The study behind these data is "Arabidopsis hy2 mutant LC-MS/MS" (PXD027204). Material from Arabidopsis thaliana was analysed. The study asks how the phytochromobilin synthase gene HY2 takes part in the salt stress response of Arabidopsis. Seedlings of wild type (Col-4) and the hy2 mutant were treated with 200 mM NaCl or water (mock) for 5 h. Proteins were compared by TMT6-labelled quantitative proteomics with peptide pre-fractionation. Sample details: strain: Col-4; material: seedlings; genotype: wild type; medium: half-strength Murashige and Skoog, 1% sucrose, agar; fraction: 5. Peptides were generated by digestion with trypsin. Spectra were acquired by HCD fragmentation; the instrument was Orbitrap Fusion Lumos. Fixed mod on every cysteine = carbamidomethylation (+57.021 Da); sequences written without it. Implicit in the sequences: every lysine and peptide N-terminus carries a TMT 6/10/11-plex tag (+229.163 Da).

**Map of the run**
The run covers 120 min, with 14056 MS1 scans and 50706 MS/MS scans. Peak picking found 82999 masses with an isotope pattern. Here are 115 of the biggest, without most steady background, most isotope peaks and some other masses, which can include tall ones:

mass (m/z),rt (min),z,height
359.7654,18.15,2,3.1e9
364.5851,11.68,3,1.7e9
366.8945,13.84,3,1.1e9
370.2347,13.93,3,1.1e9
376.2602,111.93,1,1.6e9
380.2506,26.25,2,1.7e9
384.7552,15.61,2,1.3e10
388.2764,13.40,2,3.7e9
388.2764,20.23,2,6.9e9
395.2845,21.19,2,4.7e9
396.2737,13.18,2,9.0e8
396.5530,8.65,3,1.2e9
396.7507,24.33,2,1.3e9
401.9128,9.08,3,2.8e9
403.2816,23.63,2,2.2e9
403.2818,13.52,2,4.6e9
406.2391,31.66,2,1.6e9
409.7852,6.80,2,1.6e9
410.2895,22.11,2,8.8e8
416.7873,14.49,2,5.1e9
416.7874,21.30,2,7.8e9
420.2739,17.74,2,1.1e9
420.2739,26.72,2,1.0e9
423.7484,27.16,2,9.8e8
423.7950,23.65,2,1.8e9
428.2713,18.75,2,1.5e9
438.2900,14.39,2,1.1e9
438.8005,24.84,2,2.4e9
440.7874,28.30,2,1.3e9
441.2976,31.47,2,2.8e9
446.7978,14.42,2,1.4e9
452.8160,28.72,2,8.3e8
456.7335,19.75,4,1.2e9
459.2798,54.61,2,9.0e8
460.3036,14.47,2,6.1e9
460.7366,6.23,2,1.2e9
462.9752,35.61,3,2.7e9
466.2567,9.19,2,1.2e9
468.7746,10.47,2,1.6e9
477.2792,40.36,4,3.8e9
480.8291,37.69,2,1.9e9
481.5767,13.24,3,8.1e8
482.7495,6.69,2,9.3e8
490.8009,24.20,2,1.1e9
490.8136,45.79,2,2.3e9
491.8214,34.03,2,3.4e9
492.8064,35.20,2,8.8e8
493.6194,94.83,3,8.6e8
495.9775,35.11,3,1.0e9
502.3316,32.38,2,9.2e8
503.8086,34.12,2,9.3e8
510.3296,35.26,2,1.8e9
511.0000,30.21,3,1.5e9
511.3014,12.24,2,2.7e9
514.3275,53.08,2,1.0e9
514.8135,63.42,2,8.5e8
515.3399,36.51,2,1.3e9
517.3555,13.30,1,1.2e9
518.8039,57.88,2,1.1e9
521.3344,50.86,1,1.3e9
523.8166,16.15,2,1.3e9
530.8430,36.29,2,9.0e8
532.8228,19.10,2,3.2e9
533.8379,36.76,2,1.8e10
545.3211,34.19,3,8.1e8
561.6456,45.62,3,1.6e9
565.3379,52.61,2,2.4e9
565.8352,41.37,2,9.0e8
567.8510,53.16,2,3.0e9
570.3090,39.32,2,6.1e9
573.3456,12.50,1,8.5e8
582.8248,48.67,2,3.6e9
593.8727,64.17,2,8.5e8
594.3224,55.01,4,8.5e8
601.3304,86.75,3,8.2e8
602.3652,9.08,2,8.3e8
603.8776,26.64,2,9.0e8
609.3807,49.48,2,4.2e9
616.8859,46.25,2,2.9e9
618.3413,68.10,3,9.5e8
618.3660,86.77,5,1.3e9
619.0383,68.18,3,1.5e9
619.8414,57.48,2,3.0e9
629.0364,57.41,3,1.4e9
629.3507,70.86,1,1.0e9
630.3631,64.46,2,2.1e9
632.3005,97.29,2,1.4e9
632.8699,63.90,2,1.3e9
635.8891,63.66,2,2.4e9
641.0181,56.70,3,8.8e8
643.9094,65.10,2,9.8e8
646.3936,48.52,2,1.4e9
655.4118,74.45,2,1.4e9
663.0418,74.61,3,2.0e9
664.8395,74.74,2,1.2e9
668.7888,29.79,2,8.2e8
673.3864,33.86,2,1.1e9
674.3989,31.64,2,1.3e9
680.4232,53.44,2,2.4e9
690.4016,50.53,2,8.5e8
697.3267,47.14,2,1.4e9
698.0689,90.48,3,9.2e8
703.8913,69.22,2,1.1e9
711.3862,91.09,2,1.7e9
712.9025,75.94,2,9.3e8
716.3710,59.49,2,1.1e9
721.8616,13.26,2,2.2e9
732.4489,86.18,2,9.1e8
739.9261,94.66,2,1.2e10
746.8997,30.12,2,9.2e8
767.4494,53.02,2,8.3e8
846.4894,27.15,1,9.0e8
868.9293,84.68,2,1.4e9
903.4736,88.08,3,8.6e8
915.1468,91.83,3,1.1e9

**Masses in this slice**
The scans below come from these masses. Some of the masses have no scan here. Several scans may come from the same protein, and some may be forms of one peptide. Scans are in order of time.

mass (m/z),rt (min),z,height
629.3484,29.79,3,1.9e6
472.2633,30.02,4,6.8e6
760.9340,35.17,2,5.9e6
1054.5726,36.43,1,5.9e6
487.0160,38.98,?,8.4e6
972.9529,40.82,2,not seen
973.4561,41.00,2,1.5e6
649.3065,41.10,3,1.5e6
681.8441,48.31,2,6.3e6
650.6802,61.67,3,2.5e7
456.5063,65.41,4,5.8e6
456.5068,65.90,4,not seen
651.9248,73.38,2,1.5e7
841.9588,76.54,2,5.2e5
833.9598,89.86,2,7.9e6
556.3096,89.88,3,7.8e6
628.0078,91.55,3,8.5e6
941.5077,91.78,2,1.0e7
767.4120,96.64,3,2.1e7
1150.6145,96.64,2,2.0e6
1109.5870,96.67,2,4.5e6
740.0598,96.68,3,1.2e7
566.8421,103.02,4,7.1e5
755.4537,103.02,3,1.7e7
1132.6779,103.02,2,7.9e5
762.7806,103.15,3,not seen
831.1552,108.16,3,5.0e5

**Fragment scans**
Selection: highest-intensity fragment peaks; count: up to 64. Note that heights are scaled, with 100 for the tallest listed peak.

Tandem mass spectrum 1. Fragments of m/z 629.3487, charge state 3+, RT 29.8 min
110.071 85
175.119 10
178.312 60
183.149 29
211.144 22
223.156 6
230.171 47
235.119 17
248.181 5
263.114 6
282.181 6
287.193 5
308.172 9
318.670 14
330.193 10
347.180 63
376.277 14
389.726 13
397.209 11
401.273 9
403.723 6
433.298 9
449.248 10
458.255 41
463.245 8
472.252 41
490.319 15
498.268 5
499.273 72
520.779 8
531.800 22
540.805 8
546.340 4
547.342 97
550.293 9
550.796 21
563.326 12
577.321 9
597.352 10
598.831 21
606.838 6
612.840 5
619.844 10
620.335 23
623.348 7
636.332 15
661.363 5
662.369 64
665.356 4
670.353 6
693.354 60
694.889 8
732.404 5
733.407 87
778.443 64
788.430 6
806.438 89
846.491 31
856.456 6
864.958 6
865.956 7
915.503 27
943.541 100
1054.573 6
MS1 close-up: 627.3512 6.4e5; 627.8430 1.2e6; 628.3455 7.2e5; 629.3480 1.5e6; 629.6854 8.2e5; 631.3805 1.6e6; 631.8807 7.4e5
Suggested sequence: GPDHGIHPLAN(deam)GGGK 0.99
From: Oil body-associated protein 1A (OBAP1A, Q9ZVY7)
Fragment assignments: 376.277 is y(1) +K, 433.298 is y(2) +G, 490.319 is y(3) +G, 547.342 is y(4) +G, 662.369 is y(5) +N(deam), 733.407 is y(6) +A, 846.491 is y(7) +L, 943.541 is y(8) +P, 540.805 is y(9)^2+ +H, 597.352 is y(10)^2+ +I, 287.193 is b(1) +G, 499.273 is b(3) +PD, 636.332 is b(4) +H, 318.670 is b(4)^2+, 693.354 is b(5) +G, 347.180 is b(5)^2+, 806.438 is b(6) +I, 403.723 is b(6)^2+, 472.252 is b(7)^2+ +H, 520.779 is b(8)^2+ +P, 577.321 is b(9)^2+ +L, 612.840 is b(10)^2+ +A, 670.353 is b(11)^2+ +N(deam), 788.430 is b(6)-18, 463.245 is b(7)-18^2+, 665.356 is a(5), 778.443 is a(6), 623.348 is precursor-18^3+, 183.149 is internal-PL-28, 211.144 is internal-PL, 235.119 is internal-HP, 282.181 is internal-PLA, 308.172 is internal-HGI, 397.209 is internal-PLAN(deam), 110.071 is imm H, 230.171 is tag ion

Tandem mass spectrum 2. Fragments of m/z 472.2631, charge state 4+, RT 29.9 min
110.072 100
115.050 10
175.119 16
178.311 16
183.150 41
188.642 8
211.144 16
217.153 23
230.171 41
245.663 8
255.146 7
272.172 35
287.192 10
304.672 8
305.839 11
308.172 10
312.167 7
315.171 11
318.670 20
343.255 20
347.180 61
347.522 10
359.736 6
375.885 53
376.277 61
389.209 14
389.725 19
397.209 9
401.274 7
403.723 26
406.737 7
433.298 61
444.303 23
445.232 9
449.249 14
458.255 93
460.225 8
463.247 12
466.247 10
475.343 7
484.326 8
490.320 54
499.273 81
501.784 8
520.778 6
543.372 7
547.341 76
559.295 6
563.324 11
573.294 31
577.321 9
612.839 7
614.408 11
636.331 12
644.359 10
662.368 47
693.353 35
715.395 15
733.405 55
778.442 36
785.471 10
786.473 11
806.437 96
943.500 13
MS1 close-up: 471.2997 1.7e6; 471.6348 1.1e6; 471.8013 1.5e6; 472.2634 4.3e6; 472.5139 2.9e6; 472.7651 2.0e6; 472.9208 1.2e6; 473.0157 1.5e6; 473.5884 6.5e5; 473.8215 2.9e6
The same neutral mass as scan 1, in a different charge state and at about the same time. The peaks in common include scan 1's b(9)^2+, b(10)^2+, y(1), y(2), y(3), y(4), y(5) and y(6).
Suggested sequence: GPDHGIHPLAN(deam)GGGK 0.99
From: Oil body-associated protein 1A (OBAP1A, Q9ZVY7)
Fragment assignments: 376.277 is y(1) +K, 188.642 is y(1)^2+, 433.298 is y(2) +G, 217.153 is y(2)^2+, 490.320 is y(3) +G, 245.663 is y(3)^2+, 547.341 is y(4) +G, 662.368 is y(5) +N(deam), 733.405 is y(6) +A, 287.192 is b(1) +G, 499.273 is b(3) +PD, 636.331 is b(4) +H, 318.670 is b(4)^2+, 693.353 is b(5) +G, 347.180 is b(5)^2+, 806.437 is b(6) +I, 403.723 is b(6)^2+, 943.500 is b(7) +H, 315.171 is b(7)^3+, 520.778 is b(8)^2+ +P, 347.522 is b(8)^3+, 577.321 is b(9)^2+ +L, 612.839 is b(10)^2+ +A, 466.247 is b(12)^3+ +N(deam)G, 463.247 is b(7)-18^2+, 778.442 is a(6), 115.050 is internal-GG, 183.150 is internal-PL-28, 211.144 is internal-PL, 308.172 is internal-HGI, 397.209 is internal-PLAN(deam), 445.232 is internal-HGIH, 110.072 is imm H, 230.171 is tag ion

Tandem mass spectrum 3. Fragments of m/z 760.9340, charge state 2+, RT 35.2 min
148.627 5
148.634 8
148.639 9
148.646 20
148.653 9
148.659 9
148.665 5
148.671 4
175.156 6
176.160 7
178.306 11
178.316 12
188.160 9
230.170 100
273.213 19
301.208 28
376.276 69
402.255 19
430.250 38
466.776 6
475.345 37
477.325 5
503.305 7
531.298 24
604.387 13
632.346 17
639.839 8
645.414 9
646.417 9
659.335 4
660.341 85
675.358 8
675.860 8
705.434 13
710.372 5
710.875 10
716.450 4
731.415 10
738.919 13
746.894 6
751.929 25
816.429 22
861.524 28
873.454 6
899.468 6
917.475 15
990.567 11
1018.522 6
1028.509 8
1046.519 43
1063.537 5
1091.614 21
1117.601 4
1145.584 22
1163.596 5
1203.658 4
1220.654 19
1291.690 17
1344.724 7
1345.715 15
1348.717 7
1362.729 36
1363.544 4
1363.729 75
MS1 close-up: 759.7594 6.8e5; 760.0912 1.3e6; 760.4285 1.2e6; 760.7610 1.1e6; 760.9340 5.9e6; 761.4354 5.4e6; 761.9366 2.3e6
Suggested sequence: AETEVGTEVK 0.99
From: Flavonol 3-O-glucosyltransferase (UGT78D2, Q9LFJ8)
Fragment assignments: 376.276 is y(1) +K, 475.345 is y(2) +V, 604.387 is y(3) +E, 705.434 is y(4) +T, 861.524 is y(6) +VG, 990.567 is y(7) +E, 1091.614 is y(8) +T, 1220.654 is y(9) +E, 301.208 is b(1) +A, 430.250 is b(2) +E, 531.298 is b(3) +T, 660.341 is b(4) +E, 816.429 is b(6) +VG, 917.475 is b(7) +T, 1046.519 is b(8) +E, 1145.584 is b(9) +V, 899.468 is b(7)-18, 1028.509 is b(8)-18, 273.213 is a(1), 402.255 is a(2), 503.305 is a(3), 632.346 is a(4), 1018.522 is a(8), 1117.601 is a(9), 751.929 is precursor-18^2+, 230.170 is tag ion

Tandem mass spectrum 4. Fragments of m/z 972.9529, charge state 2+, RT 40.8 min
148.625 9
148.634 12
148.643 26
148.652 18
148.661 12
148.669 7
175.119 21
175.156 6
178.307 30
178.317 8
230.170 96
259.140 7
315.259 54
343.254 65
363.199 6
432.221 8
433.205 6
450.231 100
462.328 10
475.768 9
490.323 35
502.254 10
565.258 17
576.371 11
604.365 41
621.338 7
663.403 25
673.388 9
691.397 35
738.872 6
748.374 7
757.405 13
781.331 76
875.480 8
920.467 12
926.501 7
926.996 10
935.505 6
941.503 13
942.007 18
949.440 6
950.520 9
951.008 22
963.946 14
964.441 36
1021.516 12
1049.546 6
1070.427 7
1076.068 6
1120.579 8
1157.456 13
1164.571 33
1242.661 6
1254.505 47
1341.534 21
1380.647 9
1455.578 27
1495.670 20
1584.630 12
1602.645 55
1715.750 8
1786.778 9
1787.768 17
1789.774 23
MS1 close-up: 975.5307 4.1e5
Suggested sequence: IFNSPSSSDSEDSSTR 0.99
From: Gb|AAF19572.1 (Q9FF64)
Fragment assignments: 175.119 is y(1) +R, 363.199 is y(3) +ST, 450.231 is y(4) +S, 565.258 is y(5) +D, 781.331 is y(7) +SE, 1070.427 is y(10) +SSD, 1157.456 is y(11) +S, 1254.505 is y(12) +P, 1341.534 is y(13) +S, 1455.578 is y(14) +N, 1602.645 is y(15) +F, 343.254 is b(1) +I, 490.323 is b(2) +F, 604.365 is b(3) +N, 691.397 is b(4) +S, 875.480 is b(6) +PS, 1049.546 is b(8) +SS, 1164.571 is b(9) +D, 1380.647 is b(11) +SE, 1495.670 is b(12) +D, 259.140 is y(2)-17, 432.221 is y(4)-18, 433.205 is y(4)-17, 1584.630 is y(15)-18, 673.388 is b(4)-18, 315.259 is a(1), 462.328 is a(2), 576.371 is a(3), 663.403 is a(4), 963.946 is precursor-18^2+, 964.441 is precursor-17^2+, 230.170 is tag ion

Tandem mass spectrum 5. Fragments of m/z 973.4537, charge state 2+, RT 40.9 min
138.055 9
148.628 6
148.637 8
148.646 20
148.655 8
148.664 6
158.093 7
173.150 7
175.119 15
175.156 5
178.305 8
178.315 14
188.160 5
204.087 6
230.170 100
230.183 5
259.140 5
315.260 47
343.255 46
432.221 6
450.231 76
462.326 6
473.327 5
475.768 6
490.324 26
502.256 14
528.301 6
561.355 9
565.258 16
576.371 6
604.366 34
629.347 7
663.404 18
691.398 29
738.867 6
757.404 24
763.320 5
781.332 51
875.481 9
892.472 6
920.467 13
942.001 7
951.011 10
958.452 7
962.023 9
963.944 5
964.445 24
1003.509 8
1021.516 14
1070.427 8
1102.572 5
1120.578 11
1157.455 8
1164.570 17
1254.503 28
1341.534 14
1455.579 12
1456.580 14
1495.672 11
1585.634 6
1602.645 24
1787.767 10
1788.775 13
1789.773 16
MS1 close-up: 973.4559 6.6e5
Suggested sequence: IFNSPSSSDSEDSSTR selected as M+1 0.99
From: Gb|AAF19572.1 (Q9FF64)
Fragment assignments: 175.119 is y(1) +R, 450.231 is y(4) +SST, 565.258 is y(5) +D, 781.332 is y(7) +SE, 1070.427 is y(10) +SSD, 1157.455 is y(11) +S, 1254.503 is y(12) +P, 1341.534 is y(13) +S, 1455.579 is y(14) +N, 1602.645 is y(15) +F, 343.255 is b(1) +I, 490.324 is b(2) +F, 604.366 is b(3) +N, 691.398 is b(4) +S, 875.481 is b(6) +PS, 1164.570 is b(9) +SSD, 1495.672 is b(12) +SED, 158.093 is y(1)-17, 259.140 is y(2)-17, 432.221 is y(4)-18, 763.320 is y(7)-18, 1585.634 is y(15)-17, 315.260 is a(1), 462.326 is a(2), 576.371 is a(3), 663.404 is a(4), 963.944 is precursor-18^2+, 964.445 is precursor-17^2+, 230.170 is tag ion, 1456.580 is y(14) M+1

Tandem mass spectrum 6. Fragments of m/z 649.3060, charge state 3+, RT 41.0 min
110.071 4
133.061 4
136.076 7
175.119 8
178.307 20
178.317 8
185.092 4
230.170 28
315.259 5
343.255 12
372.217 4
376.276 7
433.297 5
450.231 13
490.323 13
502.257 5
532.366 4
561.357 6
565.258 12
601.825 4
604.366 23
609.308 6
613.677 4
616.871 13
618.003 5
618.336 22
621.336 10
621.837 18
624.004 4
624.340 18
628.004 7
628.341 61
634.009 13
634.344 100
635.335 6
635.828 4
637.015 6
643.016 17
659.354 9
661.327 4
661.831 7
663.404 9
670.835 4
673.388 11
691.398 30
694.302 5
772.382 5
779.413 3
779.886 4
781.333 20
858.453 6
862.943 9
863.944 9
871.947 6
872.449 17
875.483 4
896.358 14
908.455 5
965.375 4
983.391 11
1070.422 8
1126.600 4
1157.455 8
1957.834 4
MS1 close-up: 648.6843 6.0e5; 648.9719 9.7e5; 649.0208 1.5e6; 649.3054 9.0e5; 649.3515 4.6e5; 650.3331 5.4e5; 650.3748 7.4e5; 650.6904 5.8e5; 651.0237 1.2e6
Suggested sequence: IFNSPSSSDSEDSSTR selected as M+1 0.99
From: Gb|AAF19572.1 (Q9FF64)
Fragment assignments: 175.119 is y(1) +R, 450.231 is y(4) +SST, 565.258 is y(5) +D, 694.302 is y(6) +E, 781.333 is y(7) +S, 896.358 is y(8) +D, 983.391 is y(9) +S, 1070.422 is y(10) +S, 1157.455 is y(11) +S, 343.255 is b(1) +I, 490.323 is b(2) +F, 604.366 is b(3) +N, 691.398 is b(4) +S, 875.483 is b(6) +PS, 965.375 is y(9)-18, 673.388 is b(4)-18, 858.453 is b(6)-17, 315.259 is a(1), 663.404 is a(4), 230.170 is tag ion

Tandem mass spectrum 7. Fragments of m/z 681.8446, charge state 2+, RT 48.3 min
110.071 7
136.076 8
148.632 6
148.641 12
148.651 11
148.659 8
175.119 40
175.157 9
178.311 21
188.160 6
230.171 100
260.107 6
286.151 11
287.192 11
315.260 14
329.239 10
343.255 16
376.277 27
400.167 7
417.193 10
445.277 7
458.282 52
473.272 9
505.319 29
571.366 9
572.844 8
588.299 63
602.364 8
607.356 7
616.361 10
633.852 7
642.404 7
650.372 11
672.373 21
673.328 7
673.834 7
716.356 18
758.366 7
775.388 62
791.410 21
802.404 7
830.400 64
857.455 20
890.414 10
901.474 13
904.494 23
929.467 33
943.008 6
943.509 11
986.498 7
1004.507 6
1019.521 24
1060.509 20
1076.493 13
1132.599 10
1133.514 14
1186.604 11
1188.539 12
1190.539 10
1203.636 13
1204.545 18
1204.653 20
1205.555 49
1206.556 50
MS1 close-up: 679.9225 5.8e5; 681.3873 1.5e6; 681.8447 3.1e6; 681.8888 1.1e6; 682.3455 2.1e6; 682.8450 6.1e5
Suggested sequence: GWDQNVMQR 0.99
From: D-aminoacyl-tRNA deacylase (AXX17_At4g21710, A0A178V4T8)
Fragment assignments: 175.119 is y(1) +R, 775.388 is y(6), 890.414 is y(7) +D, 1076.493 is y(8) +W, 287.192 is b(1) +G, 473.272 is b(2) +W, 588.299 is b(3) +D, 716.356 is b(4) +Q, 830.400 is b(5) +N, 929.467 is b(6) +V, 1060.509 is b(7) +M, 286.151 is y(2)-17, 417.193 is y(3)-17, 758.366 is y(6)-17, 445.277 is a(2), 802.404 is a(5), 901.474 is a(6), 673.328 is precursor-17^2+, 230.171 is tag ion, 673.834 is precursor-17^2+ M+1

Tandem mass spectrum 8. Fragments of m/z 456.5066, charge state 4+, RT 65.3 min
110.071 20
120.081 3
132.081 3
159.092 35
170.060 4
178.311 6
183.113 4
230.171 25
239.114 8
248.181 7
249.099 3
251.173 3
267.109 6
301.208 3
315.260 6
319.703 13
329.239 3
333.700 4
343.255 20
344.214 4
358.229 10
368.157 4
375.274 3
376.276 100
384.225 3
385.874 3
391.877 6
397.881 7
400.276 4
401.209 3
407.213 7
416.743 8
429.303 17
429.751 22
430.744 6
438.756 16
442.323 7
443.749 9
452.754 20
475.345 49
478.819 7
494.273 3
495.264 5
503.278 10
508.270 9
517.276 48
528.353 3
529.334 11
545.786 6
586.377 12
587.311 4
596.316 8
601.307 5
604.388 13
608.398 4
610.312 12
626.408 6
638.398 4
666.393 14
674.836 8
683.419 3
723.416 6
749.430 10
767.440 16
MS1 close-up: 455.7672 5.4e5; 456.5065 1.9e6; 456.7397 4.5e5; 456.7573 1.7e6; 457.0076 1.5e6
Suggested sequence: LWHTHEWEVK 0.99
From: Oil body-associated protein 1A (OBAP1A, Q9ZVY7)
Fragment assignments: 376.276 is y(1) +K, 475.345 is y(2) +V, 604.388 is y(3) +E, 343.255 is b(1) +L, 529.334 is b(2) +W, 666.393 is b(3) +H, 333.700 is b(3)^2+, 767.440 is b(4) +T, 384.225 is b(4)^2+, 452.754 is b(5)^2+ +H, 517.276 is b(6)^2+ +E, 610.312 is b(7)^2+ +W, 407.213 is b(7)^3+, 674.836 is b(8)^2+ +E, 586.377 is y(3)-18, 749.430 is b(4)-18, 443.749 is b(5)-18^2+, 508.270 is b(6)-18^2+, 601.307 is b(7)-18^2+, 315.260 is a(1), 638.398 is a(3), 239.114 is internal-HT, 249.099 is internal-HE-18, 267.109 is internal-HE, 368.157 is internal-THE, 110.071 is imm H, 159.092 is imm W, 230.171 is tag ion

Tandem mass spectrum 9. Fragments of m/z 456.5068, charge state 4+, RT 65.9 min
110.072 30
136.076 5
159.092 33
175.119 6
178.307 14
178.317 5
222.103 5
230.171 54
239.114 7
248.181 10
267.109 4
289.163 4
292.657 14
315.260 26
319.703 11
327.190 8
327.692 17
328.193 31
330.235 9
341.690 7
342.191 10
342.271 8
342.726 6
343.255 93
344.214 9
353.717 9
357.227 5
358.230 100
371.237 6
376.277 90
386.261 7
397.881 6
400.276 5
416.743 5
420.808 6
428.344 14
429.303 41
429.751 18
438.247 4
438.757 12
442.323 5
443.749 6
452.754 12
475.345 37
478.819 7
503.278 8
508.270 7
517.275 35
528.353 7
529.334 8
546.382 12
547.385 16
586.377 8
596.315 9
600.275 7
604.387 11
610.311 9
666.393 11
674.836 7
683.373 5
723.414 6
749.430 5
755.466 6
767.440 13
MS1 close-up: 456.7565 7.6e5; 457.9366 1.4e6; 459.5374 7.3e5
Same precursor as scan 8. The peaks in common include scan 8's b(4), b(5)^2+, b(6)^2+, b(7)^2+, b(8)^2+, y(1), y(2) and y(3).
Suggested sequence: LWHTHEWEVK 0.99
From: Oil body-associated protein 1A (OBAP1A, Q9ZVY7)
Fragment assignments: 376.277 is y(1) +K, 475.345 is y(2) +V, 604.387 is y(3) +E, 343.255 is b(1) +L, 529.334 is b(2) +W, 666.393 is b(3) +H, 767.440 is b(4) +T, 452.754 is b(5)^2+ +H, 517.275 is b(6)^2+ +E, 610.311 is b(7)^2+ +W, 674.836 is b(8)^2+ +E, 586.377 is y(3)-18, 749.430 is b(4)-18, 443.749 is b(5)-18^2+, 508.270 is b(6)-18^2+, 315.260 is a(1), 239.114 is internal-HT, 267.109 is internal-HE, 110.072 is imm H, 159.092 is imm W, 230.171 is tag ion

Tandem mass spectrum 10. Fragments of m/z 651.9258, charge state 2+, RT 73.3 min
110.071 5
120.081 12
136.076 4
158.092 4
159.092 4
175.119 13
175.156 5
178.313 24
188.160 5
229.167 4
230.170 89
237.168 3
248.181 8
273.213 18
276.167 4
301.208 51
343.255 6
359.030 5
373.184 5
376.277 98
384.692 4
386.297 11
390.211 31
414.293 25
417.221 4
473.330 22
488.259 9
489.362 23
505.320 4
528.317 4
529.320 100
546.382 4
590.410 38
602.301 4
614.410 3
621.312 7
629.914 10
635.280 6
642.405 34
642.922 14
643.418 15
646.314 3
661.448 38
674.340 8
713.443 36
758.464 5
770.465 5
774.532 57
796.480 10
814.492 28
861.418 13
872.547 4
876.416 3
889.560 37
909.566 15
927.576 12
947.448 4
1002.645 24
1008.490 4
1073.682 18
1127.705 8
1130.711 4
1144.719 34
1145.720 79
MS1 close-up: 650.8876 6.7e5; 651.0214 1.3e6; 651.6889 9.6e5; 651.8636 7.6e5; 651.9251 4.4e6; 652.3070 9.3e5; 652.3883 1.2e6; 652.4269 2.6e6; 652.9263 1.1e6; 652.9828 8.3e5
Suggested sequence: AIDLATIK 0.99
From: Probable inactive receptor kinase RLK902 (RLK902, Q9LVI6)
Fragment assignments: 376.277 is y(1) +K, 489.362 is y(2) +I, 590.410 is y(3) +T, 661.448 is y(4) +A, 774.532 is y(5) +L, 889.560 is y(6) +D, 1002.645 is y(7) +I, 301.208 is b(1) +A, 414.293 is b(2) +I, 529.320 is b(3) +D, 642.405 is b(4) +L, 713.443 is b(5) +A, 814.492 is b(6) +T, 927.576 is b(7) +I, 796.480 is b(6)-18, 909.566 is b(7)-18, 273.213 is a(1), 386.297 is a(2), 614.410 is a(4), 642.922 is precursor-18^2+, 643.418 is precursor-17^2+, 230.170 is tag ion

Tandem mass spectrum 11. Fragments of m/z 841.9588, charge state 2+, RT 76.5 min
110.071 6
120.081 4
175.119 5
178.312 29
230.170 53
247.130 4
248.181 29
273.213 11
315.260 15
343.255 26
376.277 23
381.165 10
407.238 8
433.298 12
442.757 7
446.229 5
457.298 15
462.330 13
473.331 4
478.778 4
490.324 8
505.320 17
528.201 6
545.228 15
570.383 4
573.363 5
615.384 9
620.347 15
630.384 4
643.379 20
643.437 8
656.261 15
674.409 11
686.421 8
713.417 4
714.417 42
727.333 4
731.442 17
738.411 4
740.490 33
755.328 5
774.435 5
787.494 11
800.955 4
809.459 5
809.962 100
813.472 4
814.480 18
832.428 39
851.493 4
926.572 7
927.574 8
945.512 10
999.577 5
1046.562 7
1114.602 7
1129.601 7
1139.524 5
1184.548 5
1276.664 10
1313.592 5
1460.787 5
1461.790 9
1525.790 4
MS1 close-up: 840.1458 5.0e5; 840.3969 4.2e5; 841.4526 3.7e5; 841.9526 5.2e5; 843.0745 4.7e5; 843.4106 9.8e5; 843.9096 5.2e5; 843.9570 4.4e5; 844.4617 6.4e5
Suggested sequence: LFM(ox)TLPDDEK 0.99
From: Oil body-associated protein 1A (OBAP1A, Q9ZVY7)
Fragment assignments: 376.277 is y(1) +K, 505.320 is y(2) +E, 620.347 is y(3) +D, 832.428 is y(5) +PD, 945.512 is y(6) +L, 1046.562 is y(7) +T, 343.255 is b(1) +L, 490.324 is b(2) +F, 738.411 is b(4) +M(ox)T, 851.493 is b(5) +L, 1129.601 is y(8)-64, 1276.664 is y(9)-64, 573.363 is b(3)-64, 674.409 is b(4)-64, 787.494 is b(5)-64, 999.577 is b(7)-64, 1114.602 is b(8)-64, 315.260 is a(1), 462.330 is a(2), 809.962 is precursor-64^2+, 120.081 is imm F, 230.170 is tag ion

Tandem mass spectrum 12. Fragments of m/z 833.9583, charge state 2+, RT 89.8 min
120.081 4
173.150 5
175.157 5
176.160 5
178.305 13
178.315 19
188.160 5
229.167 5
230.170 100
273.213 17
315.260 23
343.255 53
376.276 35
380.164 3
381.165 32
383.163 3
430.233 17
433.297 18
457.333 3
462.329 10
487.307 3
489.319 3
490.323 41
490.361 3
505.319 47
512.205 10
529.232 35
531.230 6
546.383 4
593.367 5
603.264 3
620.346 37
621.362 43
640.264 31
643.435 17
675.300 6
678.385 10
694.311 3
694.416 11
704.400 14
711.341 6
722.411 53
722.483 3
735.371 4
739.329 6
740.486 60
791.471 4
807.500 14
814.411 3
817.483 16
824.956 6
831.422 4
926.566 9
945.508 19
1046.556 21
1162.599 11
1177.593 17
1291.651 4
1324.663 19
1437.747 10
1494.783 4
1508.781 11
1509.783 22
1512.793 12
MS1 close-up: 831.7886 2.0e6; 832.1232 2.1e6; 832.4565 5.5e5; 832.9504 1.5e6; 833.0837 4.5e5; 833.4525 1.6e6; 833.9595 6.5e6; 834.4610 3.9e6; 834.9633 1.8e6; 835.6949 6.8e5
Relative to scan 11, this peptide measures about 16.00 Da lighter. Shared peaks include scan 11's b(1), b(2), y(1), y(2), y(3), y(6) and y(7). Shifted by that mass: scan 11's b(4) to 722.411.
Suggested sequence: LFMTLPDDEK 0.99
From: Oil body-associated protein 1A (OBAP1A, Q9ZVY7)
Fragment assignments: 376.276 is y(1) +K, 505.319 is y(2) +E, 620.346 is y(3) +D, 735.371 is y(4) +D, 945.508 is y(6) +LP, 1046.556 is y(7) +T, 1177.593 is y(8) +M, 1324.663 is y(9) +F, 343.255 is b(1) +L, 490.323 is b(2) +F, 621.362 is b(3) +M, 722.411 is b(4) +T, 1162.599 is b(8), 1291.651 is b(9) +E, 487.307 is y(2)-18, 814.411 is y(5)-18, 704.400 is b(4)-18, 817.483 is b(5)-18, 315.260 is a(1), 462.329 is a(2), 593.367 is a(3), 694.416 is a(4), 824.956 is precursor-18^2+, 380.164 is internal-FMT, 120.081 is imm F, 230.170 is tag ion

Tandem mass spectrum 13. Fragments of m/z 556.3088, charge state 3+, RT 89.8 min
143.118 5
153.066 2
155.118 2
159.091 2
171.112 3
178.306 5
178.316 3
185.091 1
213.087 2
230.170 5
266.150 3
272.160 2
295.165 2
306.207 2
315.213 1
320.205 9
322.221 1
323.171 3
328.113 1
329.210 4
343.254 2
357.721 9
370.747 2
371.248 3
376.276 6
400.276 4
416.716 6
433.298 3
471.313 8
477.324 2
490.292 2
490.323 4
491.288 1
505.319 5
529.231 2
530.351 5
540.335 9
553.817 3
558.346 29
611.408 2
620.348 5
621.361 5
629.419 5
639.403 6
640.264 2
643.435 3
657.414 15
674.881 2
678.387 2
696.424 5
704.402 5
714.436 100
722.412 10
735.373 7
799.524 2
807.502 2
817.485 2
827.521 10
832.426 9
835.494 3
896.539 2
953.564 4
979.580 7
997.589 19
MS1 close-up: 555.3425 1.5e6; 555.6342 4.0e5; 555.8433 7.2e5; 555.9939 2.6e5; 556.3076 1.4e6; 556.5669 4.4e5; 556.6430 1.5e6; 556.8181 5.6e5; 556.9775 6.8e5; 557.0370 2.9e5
The same neutral mass as scan 12, in a different charge state and at about the same time. The peaks in common include that scan's b(1), b(2), b(3), b(4), y(1), y(2), y(3) and y(4).
Suggested sequence: LFMTLPDDEK 0.99
From: Oil body-associated protein 1A (OBAP1A, Q9ZVY7)
Fragment assignments: 376.276 is y(1) +K, 505.319 is y(2) +E, 620.348 is y(3) +D, 735.373 is y(4) +D, 832.426 is y(5) +P, 416.716 is y(5)^2+, 343.254 is b(1) +L, 490.323 is b(2) +F, 621.361 is b(3) +M, 722.412 is b(4) +T, 835.494 is b(5) +L, 704.402 is b(4)-18, 817.485 is b(5)-18, 807.502 is a(5), 230.170 is tag ion

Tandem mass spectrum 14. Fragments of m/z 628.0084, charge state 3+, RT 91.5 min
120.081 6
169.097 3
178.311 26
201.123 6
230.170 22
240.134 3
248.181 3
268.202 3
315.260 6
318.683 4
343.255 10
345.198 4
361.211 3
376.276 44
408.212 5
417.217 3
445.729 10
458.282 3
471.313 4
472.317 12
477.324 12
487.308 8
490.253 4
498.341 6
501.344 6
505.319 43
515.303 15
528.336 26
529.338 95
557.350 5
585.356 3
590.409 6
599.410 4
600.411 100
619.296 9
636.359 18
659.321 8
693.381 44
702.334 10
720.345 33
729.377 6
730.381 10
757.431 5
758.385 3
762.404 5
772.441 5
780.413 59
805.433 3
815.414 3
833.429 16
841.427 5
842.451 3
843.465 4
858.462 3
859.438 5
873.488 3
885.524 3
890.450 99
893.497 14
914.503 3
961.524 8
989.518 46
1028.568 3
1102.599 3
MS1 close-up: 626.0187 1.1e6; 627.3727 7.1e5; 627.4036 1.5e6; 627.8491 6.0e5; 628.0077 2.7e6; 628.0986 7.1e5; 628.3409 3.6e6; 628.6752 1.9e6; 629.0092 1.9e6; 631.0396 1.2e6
Suggested sequence: MEETIGVISGMEK 0.99
From: Flavonol 3-O-glucosyltransferase (UGT78D2, Q9LFJ8)
Fragment assignments: 376.276 is y(1) +K, 505.319 is y(2) +E, 636.359 is y(3) +M, 318.683 is y(3)^2+, 693.381 is y(4) +G, 780.413 is y(5) +S, 893.497 is y(6) +I, 361.211 is b(1) +M, 490.253 is b(2) +E, 619.296 is b(3) +E, 720.345 is b(4) +T, 833.429 is b(5) +I, 890.450 is b(6) +G, 989.518 is b(7) +V, 1102.599 is b(8) +I, 487.308 is y(2)-18, 762.404 is y(5)-18, 702.334 is b(4)-18, 815.414 is b(5)-18, 805.433 is a(5), 961.524 is a(7), 201.123 is internal-IS, 230.170 is tag ion

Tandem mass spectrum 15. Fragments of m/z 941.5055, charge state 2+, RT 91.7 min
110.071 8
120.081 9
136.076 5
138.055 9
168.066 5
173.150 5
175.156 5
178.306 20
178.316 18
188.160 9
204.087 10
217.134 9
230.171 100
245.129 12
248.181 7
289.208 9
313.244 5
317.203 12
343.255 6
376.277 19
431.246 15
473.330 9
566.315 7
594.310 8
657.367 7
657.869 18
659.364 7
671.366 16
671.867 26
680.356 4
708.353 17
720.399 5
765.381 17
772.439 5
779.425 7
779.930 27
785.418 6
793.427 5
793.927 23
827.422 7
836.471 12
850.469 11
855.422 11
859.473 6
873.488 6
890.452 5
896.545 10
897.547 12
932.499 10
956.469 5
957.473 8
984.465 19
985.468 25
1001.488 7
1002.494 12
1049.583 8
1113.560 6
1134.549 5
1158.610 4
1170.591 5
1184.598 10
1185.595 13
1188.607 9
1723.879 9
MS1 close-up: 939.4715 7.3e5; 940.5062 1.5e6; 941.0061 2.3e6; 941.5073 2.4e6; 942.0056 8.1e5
Suggested sequence: MEETIGVISGMEK 0.90
From: Flavonol 3-O-glucosyltransferase (UGT78D2, Q9LFJ8)
Fragment assignments: 376.277 is y(1) +K, 1049.583 is y(8), 890.452 is b(6), 932.499 is precursor-18^2+, 230.171 is tag ion

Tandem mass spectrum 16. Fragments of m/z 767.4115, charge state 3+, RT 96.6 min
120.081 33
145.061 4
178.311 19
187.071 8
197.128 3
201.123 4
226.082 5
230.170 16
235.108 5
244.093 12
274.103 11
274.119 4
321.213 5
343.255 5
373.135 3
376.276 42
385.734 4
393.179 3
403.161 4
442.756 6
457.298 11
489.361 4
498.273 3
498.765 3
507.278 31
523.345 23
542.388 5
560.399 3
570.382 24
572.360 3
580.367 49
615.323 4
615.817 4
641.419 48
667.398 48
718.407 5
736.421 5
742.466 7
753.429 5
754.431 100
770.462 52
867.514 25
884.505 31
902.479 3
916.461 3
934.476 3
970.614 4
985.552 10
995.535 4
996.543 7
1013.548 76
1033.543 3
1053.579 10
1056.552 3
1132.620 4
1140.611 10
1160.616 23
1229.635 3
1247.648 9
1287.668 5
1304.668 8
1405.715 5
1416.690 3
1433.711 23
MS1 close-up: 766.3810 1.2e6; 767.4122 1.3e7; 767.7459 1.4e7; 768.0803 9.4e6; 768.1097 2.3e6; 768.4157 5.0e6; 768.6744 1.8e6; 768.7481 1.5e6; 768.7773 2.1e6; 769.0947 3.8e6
Suggested sequence: LNLAENEFSGEISSGFK 0.99
From: Probable inactive receptor kinase RLK902 (RLK902, Q9LVI6)
Fragment assignments: 376.276 is y(1) +K, 523.345 is y(2) +F, 580.367 is y(3) +G, 667.398 is y(4) +S, 754.431 is y(5) +S, 867.514 is y(6) +I, 1053.579 is y(8) +GE, 1140.611 is y(9) +S, 343.255 is b(1) +L, 457.298 is b(2) +N, 570.382 is b(3) +L, 641.419 is b(4) +A, 770.462 is b(5) +E, 884.505 is b(6) +N, 1013.548 is b(7) +E, 1160.616 is b(8) +F, 1247.648 is b(9) +S, 1304.668 is b(10) +G, 1433.711 is b(11) +E, 736.421 is y(5)-18, 753.429 is b(5)-17, 995.535 is b(7)-18, 1229.635 is b(9)-18, 1416.690 is b(11)-17, 542.388 is a(3), 742.466 is a(5), 985.552 is a(7), 1132.620 is a(8), 1405.715 is a(11), 145.061 is internal-SG, 187.071 is internal-GE, 201.123 is internal-IS, 226.082 is internal-EN-18, 235.108 is internal-FS, 244.093 is internal-EN, 274.103 is internal-SGE, 373.135 is internal-ENE, 120.081 is imm F, 230.170 is tag ion

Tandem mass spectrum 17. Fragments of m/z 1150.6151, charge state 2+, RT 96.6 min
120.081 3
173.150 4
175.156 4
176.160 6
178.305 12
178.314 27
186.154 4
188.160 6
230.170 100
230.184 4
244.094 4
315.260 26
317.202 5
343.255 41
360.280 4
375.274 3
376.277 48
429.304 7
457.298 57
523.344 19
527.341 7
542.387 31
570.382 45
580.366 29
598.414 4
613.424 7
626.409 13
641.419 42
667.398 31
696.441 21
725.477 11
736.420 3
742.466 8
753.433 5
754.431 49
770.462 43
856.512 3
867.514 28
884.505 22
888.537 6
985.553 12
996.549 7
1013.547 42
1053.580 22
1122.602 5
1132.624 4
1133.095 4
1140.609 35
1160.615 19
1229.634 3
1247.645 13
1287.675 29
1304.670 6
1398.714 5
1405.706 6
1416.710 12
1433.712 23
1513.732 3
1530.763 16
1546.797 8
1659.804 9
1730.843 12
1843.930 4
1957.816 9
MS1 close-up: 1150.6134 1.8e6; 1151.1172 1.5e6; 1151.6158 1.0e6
The same neutral mass as scan 16, at another charge and at about the same time. The peaks in common include that scan's y(1), y(2), y(3), y(4), y(5), y(6), y(8) and y(9).
Suggested sequence: LNLAENEFSGEISSGFK 0.99
From: Probable inactive receptor kinase RLK902 (RLK902, Q9LVI6)
Fragment assignments: 376.277 is y(1) +K, 523.344 is y(2) +F, 580.366 is y(3) +G, 667.398 is y(4) +S, 754.431 is y(5) +S, 867.514 is y(6) +I, 996.549 is y(7) +E, 1053.580 is y(8) +G, 1140.609 is y(9) +S, 1287.675 is y(10) +F, 1416.710 is y(11) +E, 1530.763 is y(12) +N, 1659.804 is y(13) +E, 1730.843 is y(14) +A, 1843.930 is y(15) +L, 343.255 is b(1) +L, 457.298 is b(2) +N, 570.382 is b(3) +L, 641.419 is b(4) +A, 770.462 is b(5) +E, 884.505 is b(6) +N, 1013.547 is b(7) +E, 1160.615 is b(8) +F, 1247.645 is b(9) +S, 1304.670 is b(10) +G, 1433.712 is b(11) +E, 1546.797 is b(12) +I, 736.420 is y(5)-18, 1122.602 is y(9)-18, 1398.714 is y(11)-18, 1513.732 is y(12)-17, 753.433 is b(5)-17, 1229.634 is b(9)-18, 315.260 is a(1), 429.304 is a(2), 542.387 is a(3), 613.424 is a(4), 742.466 is a(5), 856.512 is a(6), 985.553 is a(7), 1132.624 is a(8), 244.094 is internal-EN, 120.081 is imm F, 230.170 is tag ion

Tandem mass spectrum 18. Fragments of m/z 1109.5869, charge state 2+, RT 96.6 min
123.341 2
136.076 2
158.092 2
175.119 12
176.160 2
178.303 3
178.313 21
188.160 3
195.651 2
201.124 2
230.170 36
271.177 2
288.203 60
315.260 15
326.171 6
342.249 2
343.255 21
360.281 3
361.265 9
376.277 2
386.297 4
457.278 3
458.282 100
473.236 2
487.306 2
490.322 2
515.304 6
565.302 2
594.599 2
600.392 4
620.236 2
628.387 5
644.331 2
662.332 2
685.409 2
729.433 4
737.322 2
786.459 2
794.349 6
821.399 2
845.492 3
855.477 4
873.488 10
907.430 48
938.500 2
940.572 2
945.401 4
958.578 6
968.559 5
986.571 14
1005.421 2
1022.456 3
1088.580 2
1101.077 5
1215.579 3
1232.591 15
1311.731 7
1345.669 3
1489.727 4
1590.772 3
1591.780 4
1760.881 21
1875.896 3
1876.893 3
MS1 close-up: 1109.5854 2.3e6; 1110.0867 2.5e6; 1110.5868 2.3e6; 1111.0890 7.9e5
Suggested sequence: LN(deam)GLTGSLPLDLGSCSDLR 0.99
From: Probable inactive receptor kinase RLK902 (RLK902, Q9LVI6)
Fragment assignments: 175.119 is y(1) +R, 288.203 is y(2) +L, 737.322 is y(6), 794.349 is y(7) +G, 907.430 is y(8) +L, 1022.456 is y(9) +D, 1232.591 is y(11) +PL, 1345.669 is y(12) +L, 1489.727 is y(14) +GS, 1590.772 is y(15) +T, 1760.881 is y(17) +GL, 1875.896 is y(18) +N(deam), 343.255 is b(1) +L, 458.282 is b(2) +N(deam), 515.304 is b(3) +G, 628.387 is b(4) +L, 729.433 is b(5) +T, 786.459 is b(6) +G, 873.488 is b(7) +S, 986.571 is b(8) +L, 1311.731 is b(11) +PLD, 158.092 is y(1)-17, 271.177 is y(2)-17, 473.236 is y(4)-17, 1005.421 is y(9)-17, 1215.579 is y(11)-17, 855.477 is b(7)-18, 968.559 is b(8)-18, 315.260 is a(1), 487.306 is a(3), 600.392 is a(4), 845.492 is a(7), 958.578 is a(8), 1101.077 is precursor-17^2+, 201.124 is internal-SL, 326.171 is internal-PLD, 230.170 is tag ion, 1591.780 is y(15) M+1, 1876.893 is y(18) M+1

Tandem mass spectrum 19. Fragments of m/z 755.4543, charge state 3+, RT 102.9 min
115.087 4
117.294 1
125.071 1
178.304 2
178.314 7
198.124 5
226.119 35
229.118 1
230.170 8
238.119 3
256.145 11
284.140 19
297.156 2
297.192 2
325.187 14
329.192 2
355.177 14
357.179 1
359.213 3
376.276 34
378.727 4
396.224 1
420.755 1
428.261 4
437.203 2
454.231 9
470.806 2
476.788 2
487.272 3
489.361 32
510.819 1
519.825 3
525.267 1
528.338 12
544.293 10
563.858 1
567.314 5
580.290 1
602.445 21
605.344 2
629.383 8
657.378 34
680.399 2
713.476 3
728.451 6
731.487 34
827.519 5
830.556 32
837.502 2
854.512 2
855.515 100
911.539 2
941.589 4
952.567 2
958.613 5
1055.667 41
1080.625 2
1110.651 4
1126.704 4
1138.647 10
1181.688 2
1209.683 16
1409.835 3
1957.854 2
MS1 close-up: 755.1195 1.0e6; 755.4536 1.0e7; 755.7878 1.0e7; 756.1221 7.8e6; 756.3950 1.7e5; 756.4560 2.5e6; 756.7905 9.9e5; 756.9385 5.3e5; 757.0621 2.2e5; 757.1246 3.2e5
Suggested sequence: EQGIVVPWAPQVELLK 0.99
From: Flavonol 3-O-glucosyltransferase (UGT78D2, Q9LFJ8) (or a close relative)
Fragment assignments: 376.276 is y(1) +K, 489.361 is y(2) +L, 602.445 is y(3) +L, 731.487 is y(4) +E, 830.556 is y(5) +V, 958.613 is y(6) +Q, 1055.667 is y(7) +P, 528.338 is y(7)^2+, 1126.704 is y(8) +A, 563.858 is y(8)^2+, 1409.835 is y(10) +PW, 359.213 is b(1) +E, 487.272 is b(2) +Q, 544.293 is b(3) +G, 657.378 is b(4) +I, 855.515 is b(6) +VV, 952.567 is b(7) +P, 1138.647 is b(8) +W, 1209.683 is b(9) +A, 713.476 is y(4)-18, 941.589 is y(6)-17, 470.806 is y(6)-18^2+, 519.825 is y(7)-17^2+, 837.502 is b(6)-18, 629.383 is a(4), 827.519 is a(6), 1110.651 is a(8), 1181.688 is a(9), 198.124 is internal-PQ-28, 226.119 is internal-PQ, 229.118 is internal-VE, 256.145 is internal-PW-28, 284.140 is internal-PW, 297.156 is internal-APQ, 325.187 is internal-PQV, 355.177 is internal-PWA, 357.179 is internal-QVE, 396.224 is internal-APQV, 454.231 is internal-PQVE, 567.314 is internal-PQVEL, 580.290 is internal-PWAPQ, 680.399 is internal-PQVELL, 230.170 is tag ion

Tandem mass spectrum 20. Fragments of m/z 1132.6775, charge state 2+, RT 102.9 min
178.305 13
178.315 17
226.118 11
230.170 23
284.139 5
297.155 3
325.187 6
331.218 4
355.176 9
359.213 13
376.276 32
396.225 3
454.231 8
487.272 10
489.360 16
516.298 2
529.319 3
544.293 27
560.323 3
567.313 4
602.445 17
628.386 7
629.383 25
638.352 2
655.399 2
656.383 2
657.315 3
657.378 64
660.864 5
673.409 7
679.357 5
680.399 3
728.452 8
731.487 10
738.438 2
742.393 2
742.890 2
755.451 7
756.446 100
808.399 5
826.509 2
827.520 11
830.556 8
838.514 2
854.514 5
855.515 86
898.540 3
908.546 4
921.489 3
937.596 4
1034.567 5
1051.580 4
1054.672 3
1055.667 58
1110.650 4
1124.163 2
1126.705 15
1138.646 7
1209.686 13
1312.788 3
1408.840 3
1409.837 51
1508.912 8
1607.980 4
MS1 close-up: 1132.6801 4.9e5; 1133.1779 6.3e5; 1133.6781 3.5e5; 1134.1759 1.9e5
Same neutral mass as scan 19, in a different charge state and at about the same time. Recurring here: scan 19's y(1), y(2), y(3), y(4), y(5), y(7), y(8) and y(10).
Suggested sequence: EQGIVVPWAPQVELLK 0.99
From: Flavonol 3-O-glucosyltransferase (UGT78D2, Q9LFJ8) (or a close relative)
Fragment assignments: 376.276 is y(1) +K, 489.360 is y(2) +L, 602.445 is y(3) +L, 731.487 is y(4) +E, 830.556 is y(5) +V, 1055.667 is y(7) +PQ, 1126.705 is y(8) +A, 1312.788 is y(9) +W, 1409.837 is y(10) +P, 1508.912 is y(11) +V, 1607.980 is y(12) +V, 359.213 is b(1) +E, 487.272 is b(2) +Q, 544.293 is b(3) +G, 657.378 is b(4) +I, 756.446 is b(5) +V, 855.515 is b(6) +V, 1138.646 is b(8) +PW, 1209.686 is b(9) +A, 738.438 is b(5)-18, 331.218 is a(1), 516.298 is a(3), 629.383 is a(4), 728.452 is a(5), 827.520 is a(6), 1110.650 is a(8), 1124.163 is precursor-17^2+, 226.118 is internal-PQ, 284.139 is internal-PW, 297.155 is internal-APQ, 325.187 is internal-PQV, 355.176 is internal-PWA, 396.225 is internal-APQV, 454.231 is internal-PQVE, 567.313 is internal-PQVEL, 679.357 is internal-PWAPQV, 680.399 is internal-PQVELL, 230.170 is tag ion

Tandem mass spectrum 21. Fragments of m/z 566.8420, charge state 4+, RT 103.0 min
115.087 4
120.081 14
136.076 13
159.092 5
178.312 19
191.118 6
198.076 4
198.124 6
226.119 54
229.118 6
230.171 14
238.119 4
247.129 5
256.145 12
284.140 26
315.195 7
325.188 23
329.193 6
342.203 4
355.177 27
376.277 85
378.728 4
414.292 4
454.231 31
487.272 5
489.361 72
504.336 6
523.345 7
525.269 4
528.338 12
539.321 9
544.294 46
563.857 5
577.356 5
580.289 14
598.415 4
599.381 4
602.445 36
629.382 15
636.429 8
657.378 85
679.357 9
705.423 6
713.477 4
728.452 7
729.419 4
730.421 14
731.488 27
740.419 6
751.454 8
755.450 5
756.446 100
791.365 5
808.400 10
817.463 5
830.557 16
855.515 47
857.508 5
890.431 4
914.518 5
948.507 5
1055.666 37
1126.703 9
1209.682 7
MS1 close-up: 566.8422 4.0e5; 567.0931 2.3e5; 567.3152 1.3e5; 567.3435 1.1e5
Same neutral mass as scan 20, in a different charge state and at about the same time. Recurring here: scan 20's b(9), y(1), y(2), y(3), y(4), y(5), y(7) and y(8).
Suggested sequence: EQGIVVPWAPQVELLK 0.99
From: Flavonol 3-O-glucosyltransferase (UGT78D2, Q9LFJ8) (or a close relative)
Fragment assignments: 376.277 is y(1) +K, 489.361 is y(2) +L, 602.445 is y(3) +L, 731.488 is y(4) +E, 830.557 is y(5) +V, 1055.666 is y(7) +PQ, 528.338 is y(7)^2+, 1126.703 is y(8) +A, 563.857 is y(8)^2+, 705.423 is y(10)^2+ +PW, 487.272 is b(2) +EQ, 544.294 is b(3) +G, 657.378 is b(4) +I, 756.446 is b(5) +V, 855.515 is b(6) +V, 1209.682 is b(9) +PWA, 713.477 is y(4)-18, 629.382 is a(4), 728.452 is a(5), 755.450 is precursor^3+, 198.124 is internal-PQ-28, 226.119 is internal-PQ, 229.118 is internal-VE, 256.145 is internal-PW-28, 284.140 is internal-PW, 325.188 is internal-PQV, 342.203 is internal-VEL, 355.177 is internal-PWA, 454.231 is internal-PQVE, 580.289 is internal-PWAPQ, 679.357 is internal-PWAPQV, 159.092 is imm W, 230.171 is tag ion

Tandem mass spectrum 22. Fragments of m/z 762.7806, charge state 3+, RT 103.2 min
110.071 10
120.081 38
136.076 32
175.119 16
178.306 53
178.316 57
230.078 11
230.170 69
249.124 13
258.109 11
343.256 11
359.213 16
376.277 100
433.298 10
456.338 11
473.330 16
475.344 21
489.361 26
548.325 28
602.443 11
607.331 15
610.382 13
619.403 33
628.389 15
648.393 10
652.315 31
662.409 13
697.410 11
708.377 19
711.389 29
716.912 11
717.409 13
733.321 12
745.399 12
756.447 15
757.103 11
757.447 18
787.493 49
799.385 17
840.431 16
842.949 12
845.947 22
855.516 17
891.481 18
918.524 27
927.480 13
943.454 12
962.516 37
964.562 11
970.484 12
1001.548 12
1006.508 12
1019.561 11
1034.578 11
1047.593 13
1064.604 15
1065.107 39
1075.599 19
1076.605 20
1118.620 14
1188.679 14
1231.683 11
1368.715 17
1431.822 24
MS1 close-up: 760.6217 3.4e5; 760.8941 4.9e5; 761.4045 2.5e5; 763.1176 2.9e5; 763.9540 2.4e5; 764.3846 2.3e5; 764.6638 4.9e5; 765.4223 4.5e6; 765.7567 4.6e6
Suggested sequence: EQGIVVPWAPQVELLK with a sodium ion in place of a proton (+21.982 Da) (unlocalised) 0.40
From: Flavonol 3-O-glucosyltransferase (UGT78D2, Q9LFJ8) (or a close relative), if the peptide is right
Fragment assignments: 376.277 is y(1) +K, 489.361 is y(2) +L, 602.443 is y(3) +L, 1431.822 is y(10), 964.562 is y(15)^2+, 359.213 is b(1) +E, 756.447 is b(5), 855.516 is b(6) +V, 757.103 is precursor-17^3+, 230.170 is tag ion

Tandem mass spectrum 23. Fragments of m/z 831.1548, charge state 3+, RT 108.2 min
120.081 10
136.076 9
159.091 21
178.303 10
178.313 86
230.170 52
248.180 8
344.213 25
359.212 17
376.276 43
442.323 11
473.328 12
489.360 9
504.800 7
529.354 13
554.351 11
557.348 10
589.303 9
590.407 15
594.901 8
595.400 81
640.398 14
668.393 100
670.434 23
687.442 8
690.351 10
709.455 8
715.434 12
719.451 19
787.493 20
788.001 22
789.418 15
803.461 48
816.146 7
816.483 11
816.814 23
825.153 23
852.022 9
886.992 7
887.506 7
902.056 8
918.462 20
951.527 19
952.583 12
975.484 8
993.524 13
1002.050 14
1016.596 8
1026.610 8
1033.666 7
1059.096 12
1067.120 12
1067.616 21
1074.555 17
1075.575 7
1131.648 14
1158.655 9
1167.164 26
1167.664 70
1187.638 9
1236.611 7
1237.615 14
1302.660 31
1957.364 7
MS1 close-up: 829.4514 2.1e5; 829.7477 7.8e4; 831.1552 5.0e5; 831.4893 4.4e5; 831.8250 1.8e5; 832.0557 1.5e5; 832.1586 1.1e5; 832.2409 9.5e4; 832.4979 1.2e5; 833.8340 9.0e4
Suggested sequence: ETETVEGVIDKIETLK 0.99
From: BSD domain-containing protein (AN1_LOCUS7699, A0A654ESF4)
Fragment assignments: 376.276 is y(1) +K, 489.360 is y(2) +L, 590.407 is y(3) +T, 719.451 is y(4) +E, 595.400 is y(6)^2+ +KI, 709.455 is y(8)^2+ +ID, 787.493 is y(10)^2+ +GV, 852.022 is y(11)^2+ +E, 1016.596 is y(14)^2+ +ETV, 1067.120 is y(15)^2+ +T, 359.212 is b(1) +E, 589.303 is b(3) +TE, 690.351 is b(4) +T, 789.418 is b(5) +V, 918.462 is b(6) +E, 975.484 is b(7) +G, 1074.555 is b(8) +V, 1187.638 is b(9) +I, 1302.660 is b(10) +D, 951.527 is b(13)^2+ +KIE, 1002.050 is b(14)^2+ +T, 825.153 is precursor-18^3+, 230.170 is tag ion, 788.001 is y(10)^2+ M+1, 1067.616 is y(15)^2+ M+1

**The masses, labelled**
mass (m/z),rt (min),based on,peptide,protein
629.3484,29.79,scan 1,GPDHGIHPLAN(deam)GGGK,OBAP1A
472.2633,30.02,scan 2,GPDHGIHPLAN(deam)GGGK,OBAP1A
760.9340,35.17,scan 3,AETEVGTEVK,UGT78D2
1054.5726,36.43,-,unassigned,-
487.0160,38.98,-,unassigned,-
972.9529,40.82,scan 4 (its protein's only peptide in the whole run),IFNSPSSSDSEDSSTR,Gb|AAF19572.1 (Q9FF64) (rests on one peptide)
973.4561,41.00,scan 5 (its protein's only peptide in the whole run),IFNSPSSSDSEDSSTR selected as M+1,Gb|AAF19572.1 (Q9FF64) (rests on one peptide)
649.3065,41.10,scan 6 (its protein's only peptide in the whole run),IFNSPSSSDSEDSSTR selected as M+1,Gb|AAF19572.1 (Q9FF64) (rests on one peptide)
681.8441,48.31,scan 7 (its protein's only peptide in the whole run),GWDQNVMQR,D-aminoacyl-tRNA deacylase (A0A178V4T8) (rests on one peptide)
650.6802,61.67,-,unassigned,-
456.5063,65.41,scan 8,LWHTHEWEVK,OBAP1A
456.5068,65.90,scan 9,LWHTHEWEVK,OBAP1A
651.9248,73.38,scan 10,AIDLATIK,RLK902
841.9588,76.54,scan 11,LFM(ox)TLPDDEK,OBAP1A
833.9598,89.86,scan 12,LFMTLPDDEK,OBAP1A
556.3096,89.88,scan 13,LFMTLPDDEK,OBAP1A
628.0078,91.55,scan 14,MEETIGVISGMEK,UGT78D2
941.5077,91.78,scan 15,MEETIGVISGMEK,UGT78D2
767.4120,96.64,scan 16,LNLAENEFSGEISSGFK,RLK902
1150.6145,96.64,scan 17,LNLAENEFSGEISSGFK,RLK902
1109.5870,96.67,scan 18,LN(deam)GLTGSLPLDLGSCSDLR,RLK902
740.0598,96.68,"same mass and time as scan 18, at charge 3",LN(deam)GLTGSLPLDLGSCSDLR,RLK902
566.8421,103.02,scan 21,EQGIVVPWAPQVELLK,UGT78D2 (or a close relative)
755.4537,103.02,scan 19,EQGIVVPWAPQVELLK,UGT78D2 (or a close relative)
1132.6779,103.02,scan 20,EQGIVVPWAPQVELLK,UGT78D2 (or a close relative)
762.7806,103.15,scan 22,"EQGIVVPWAPQVELLK and a sodium ion in place of a proton (+21.982 Da), position not fixed by the fragments (only a guess)","UGT78D2 (or a close relative), if the peptide is right"
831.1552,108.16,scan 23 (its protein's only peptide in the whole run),ETETVEGVIDKIETLK,BSD domain-containing protein (A0A654ESF4) (rests on one peptide)

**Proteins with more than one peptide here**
- Scans 1, 2, 8, 9, 11, 12 and 13: 3 peptides of Oil body-associated protein 1A (OBAP1A, Q9ZVY7). These scans cover residues 100-109, 111-120 and 205-219 of its 241 residues.
- Scans 3, 14, 15, 19, 20 and 21: 3 peptides of Flavonol 3-O-glucosyltransferase (UGT78D2, Q9LFJ8). These scans cover residues 109-118, 173-185 and 331-346 of its 460 residues. 1 of the peptides could also come from a close relative. Scan 22 may belong here too.
- Scans 10, 16, 17 and 18: 3 peptides of Probable inactive receptor kinase RLK902 (RLK902, Q9LVI6). These scans cover residues 104-122, 148-164 and 298-305 of its 647 residues.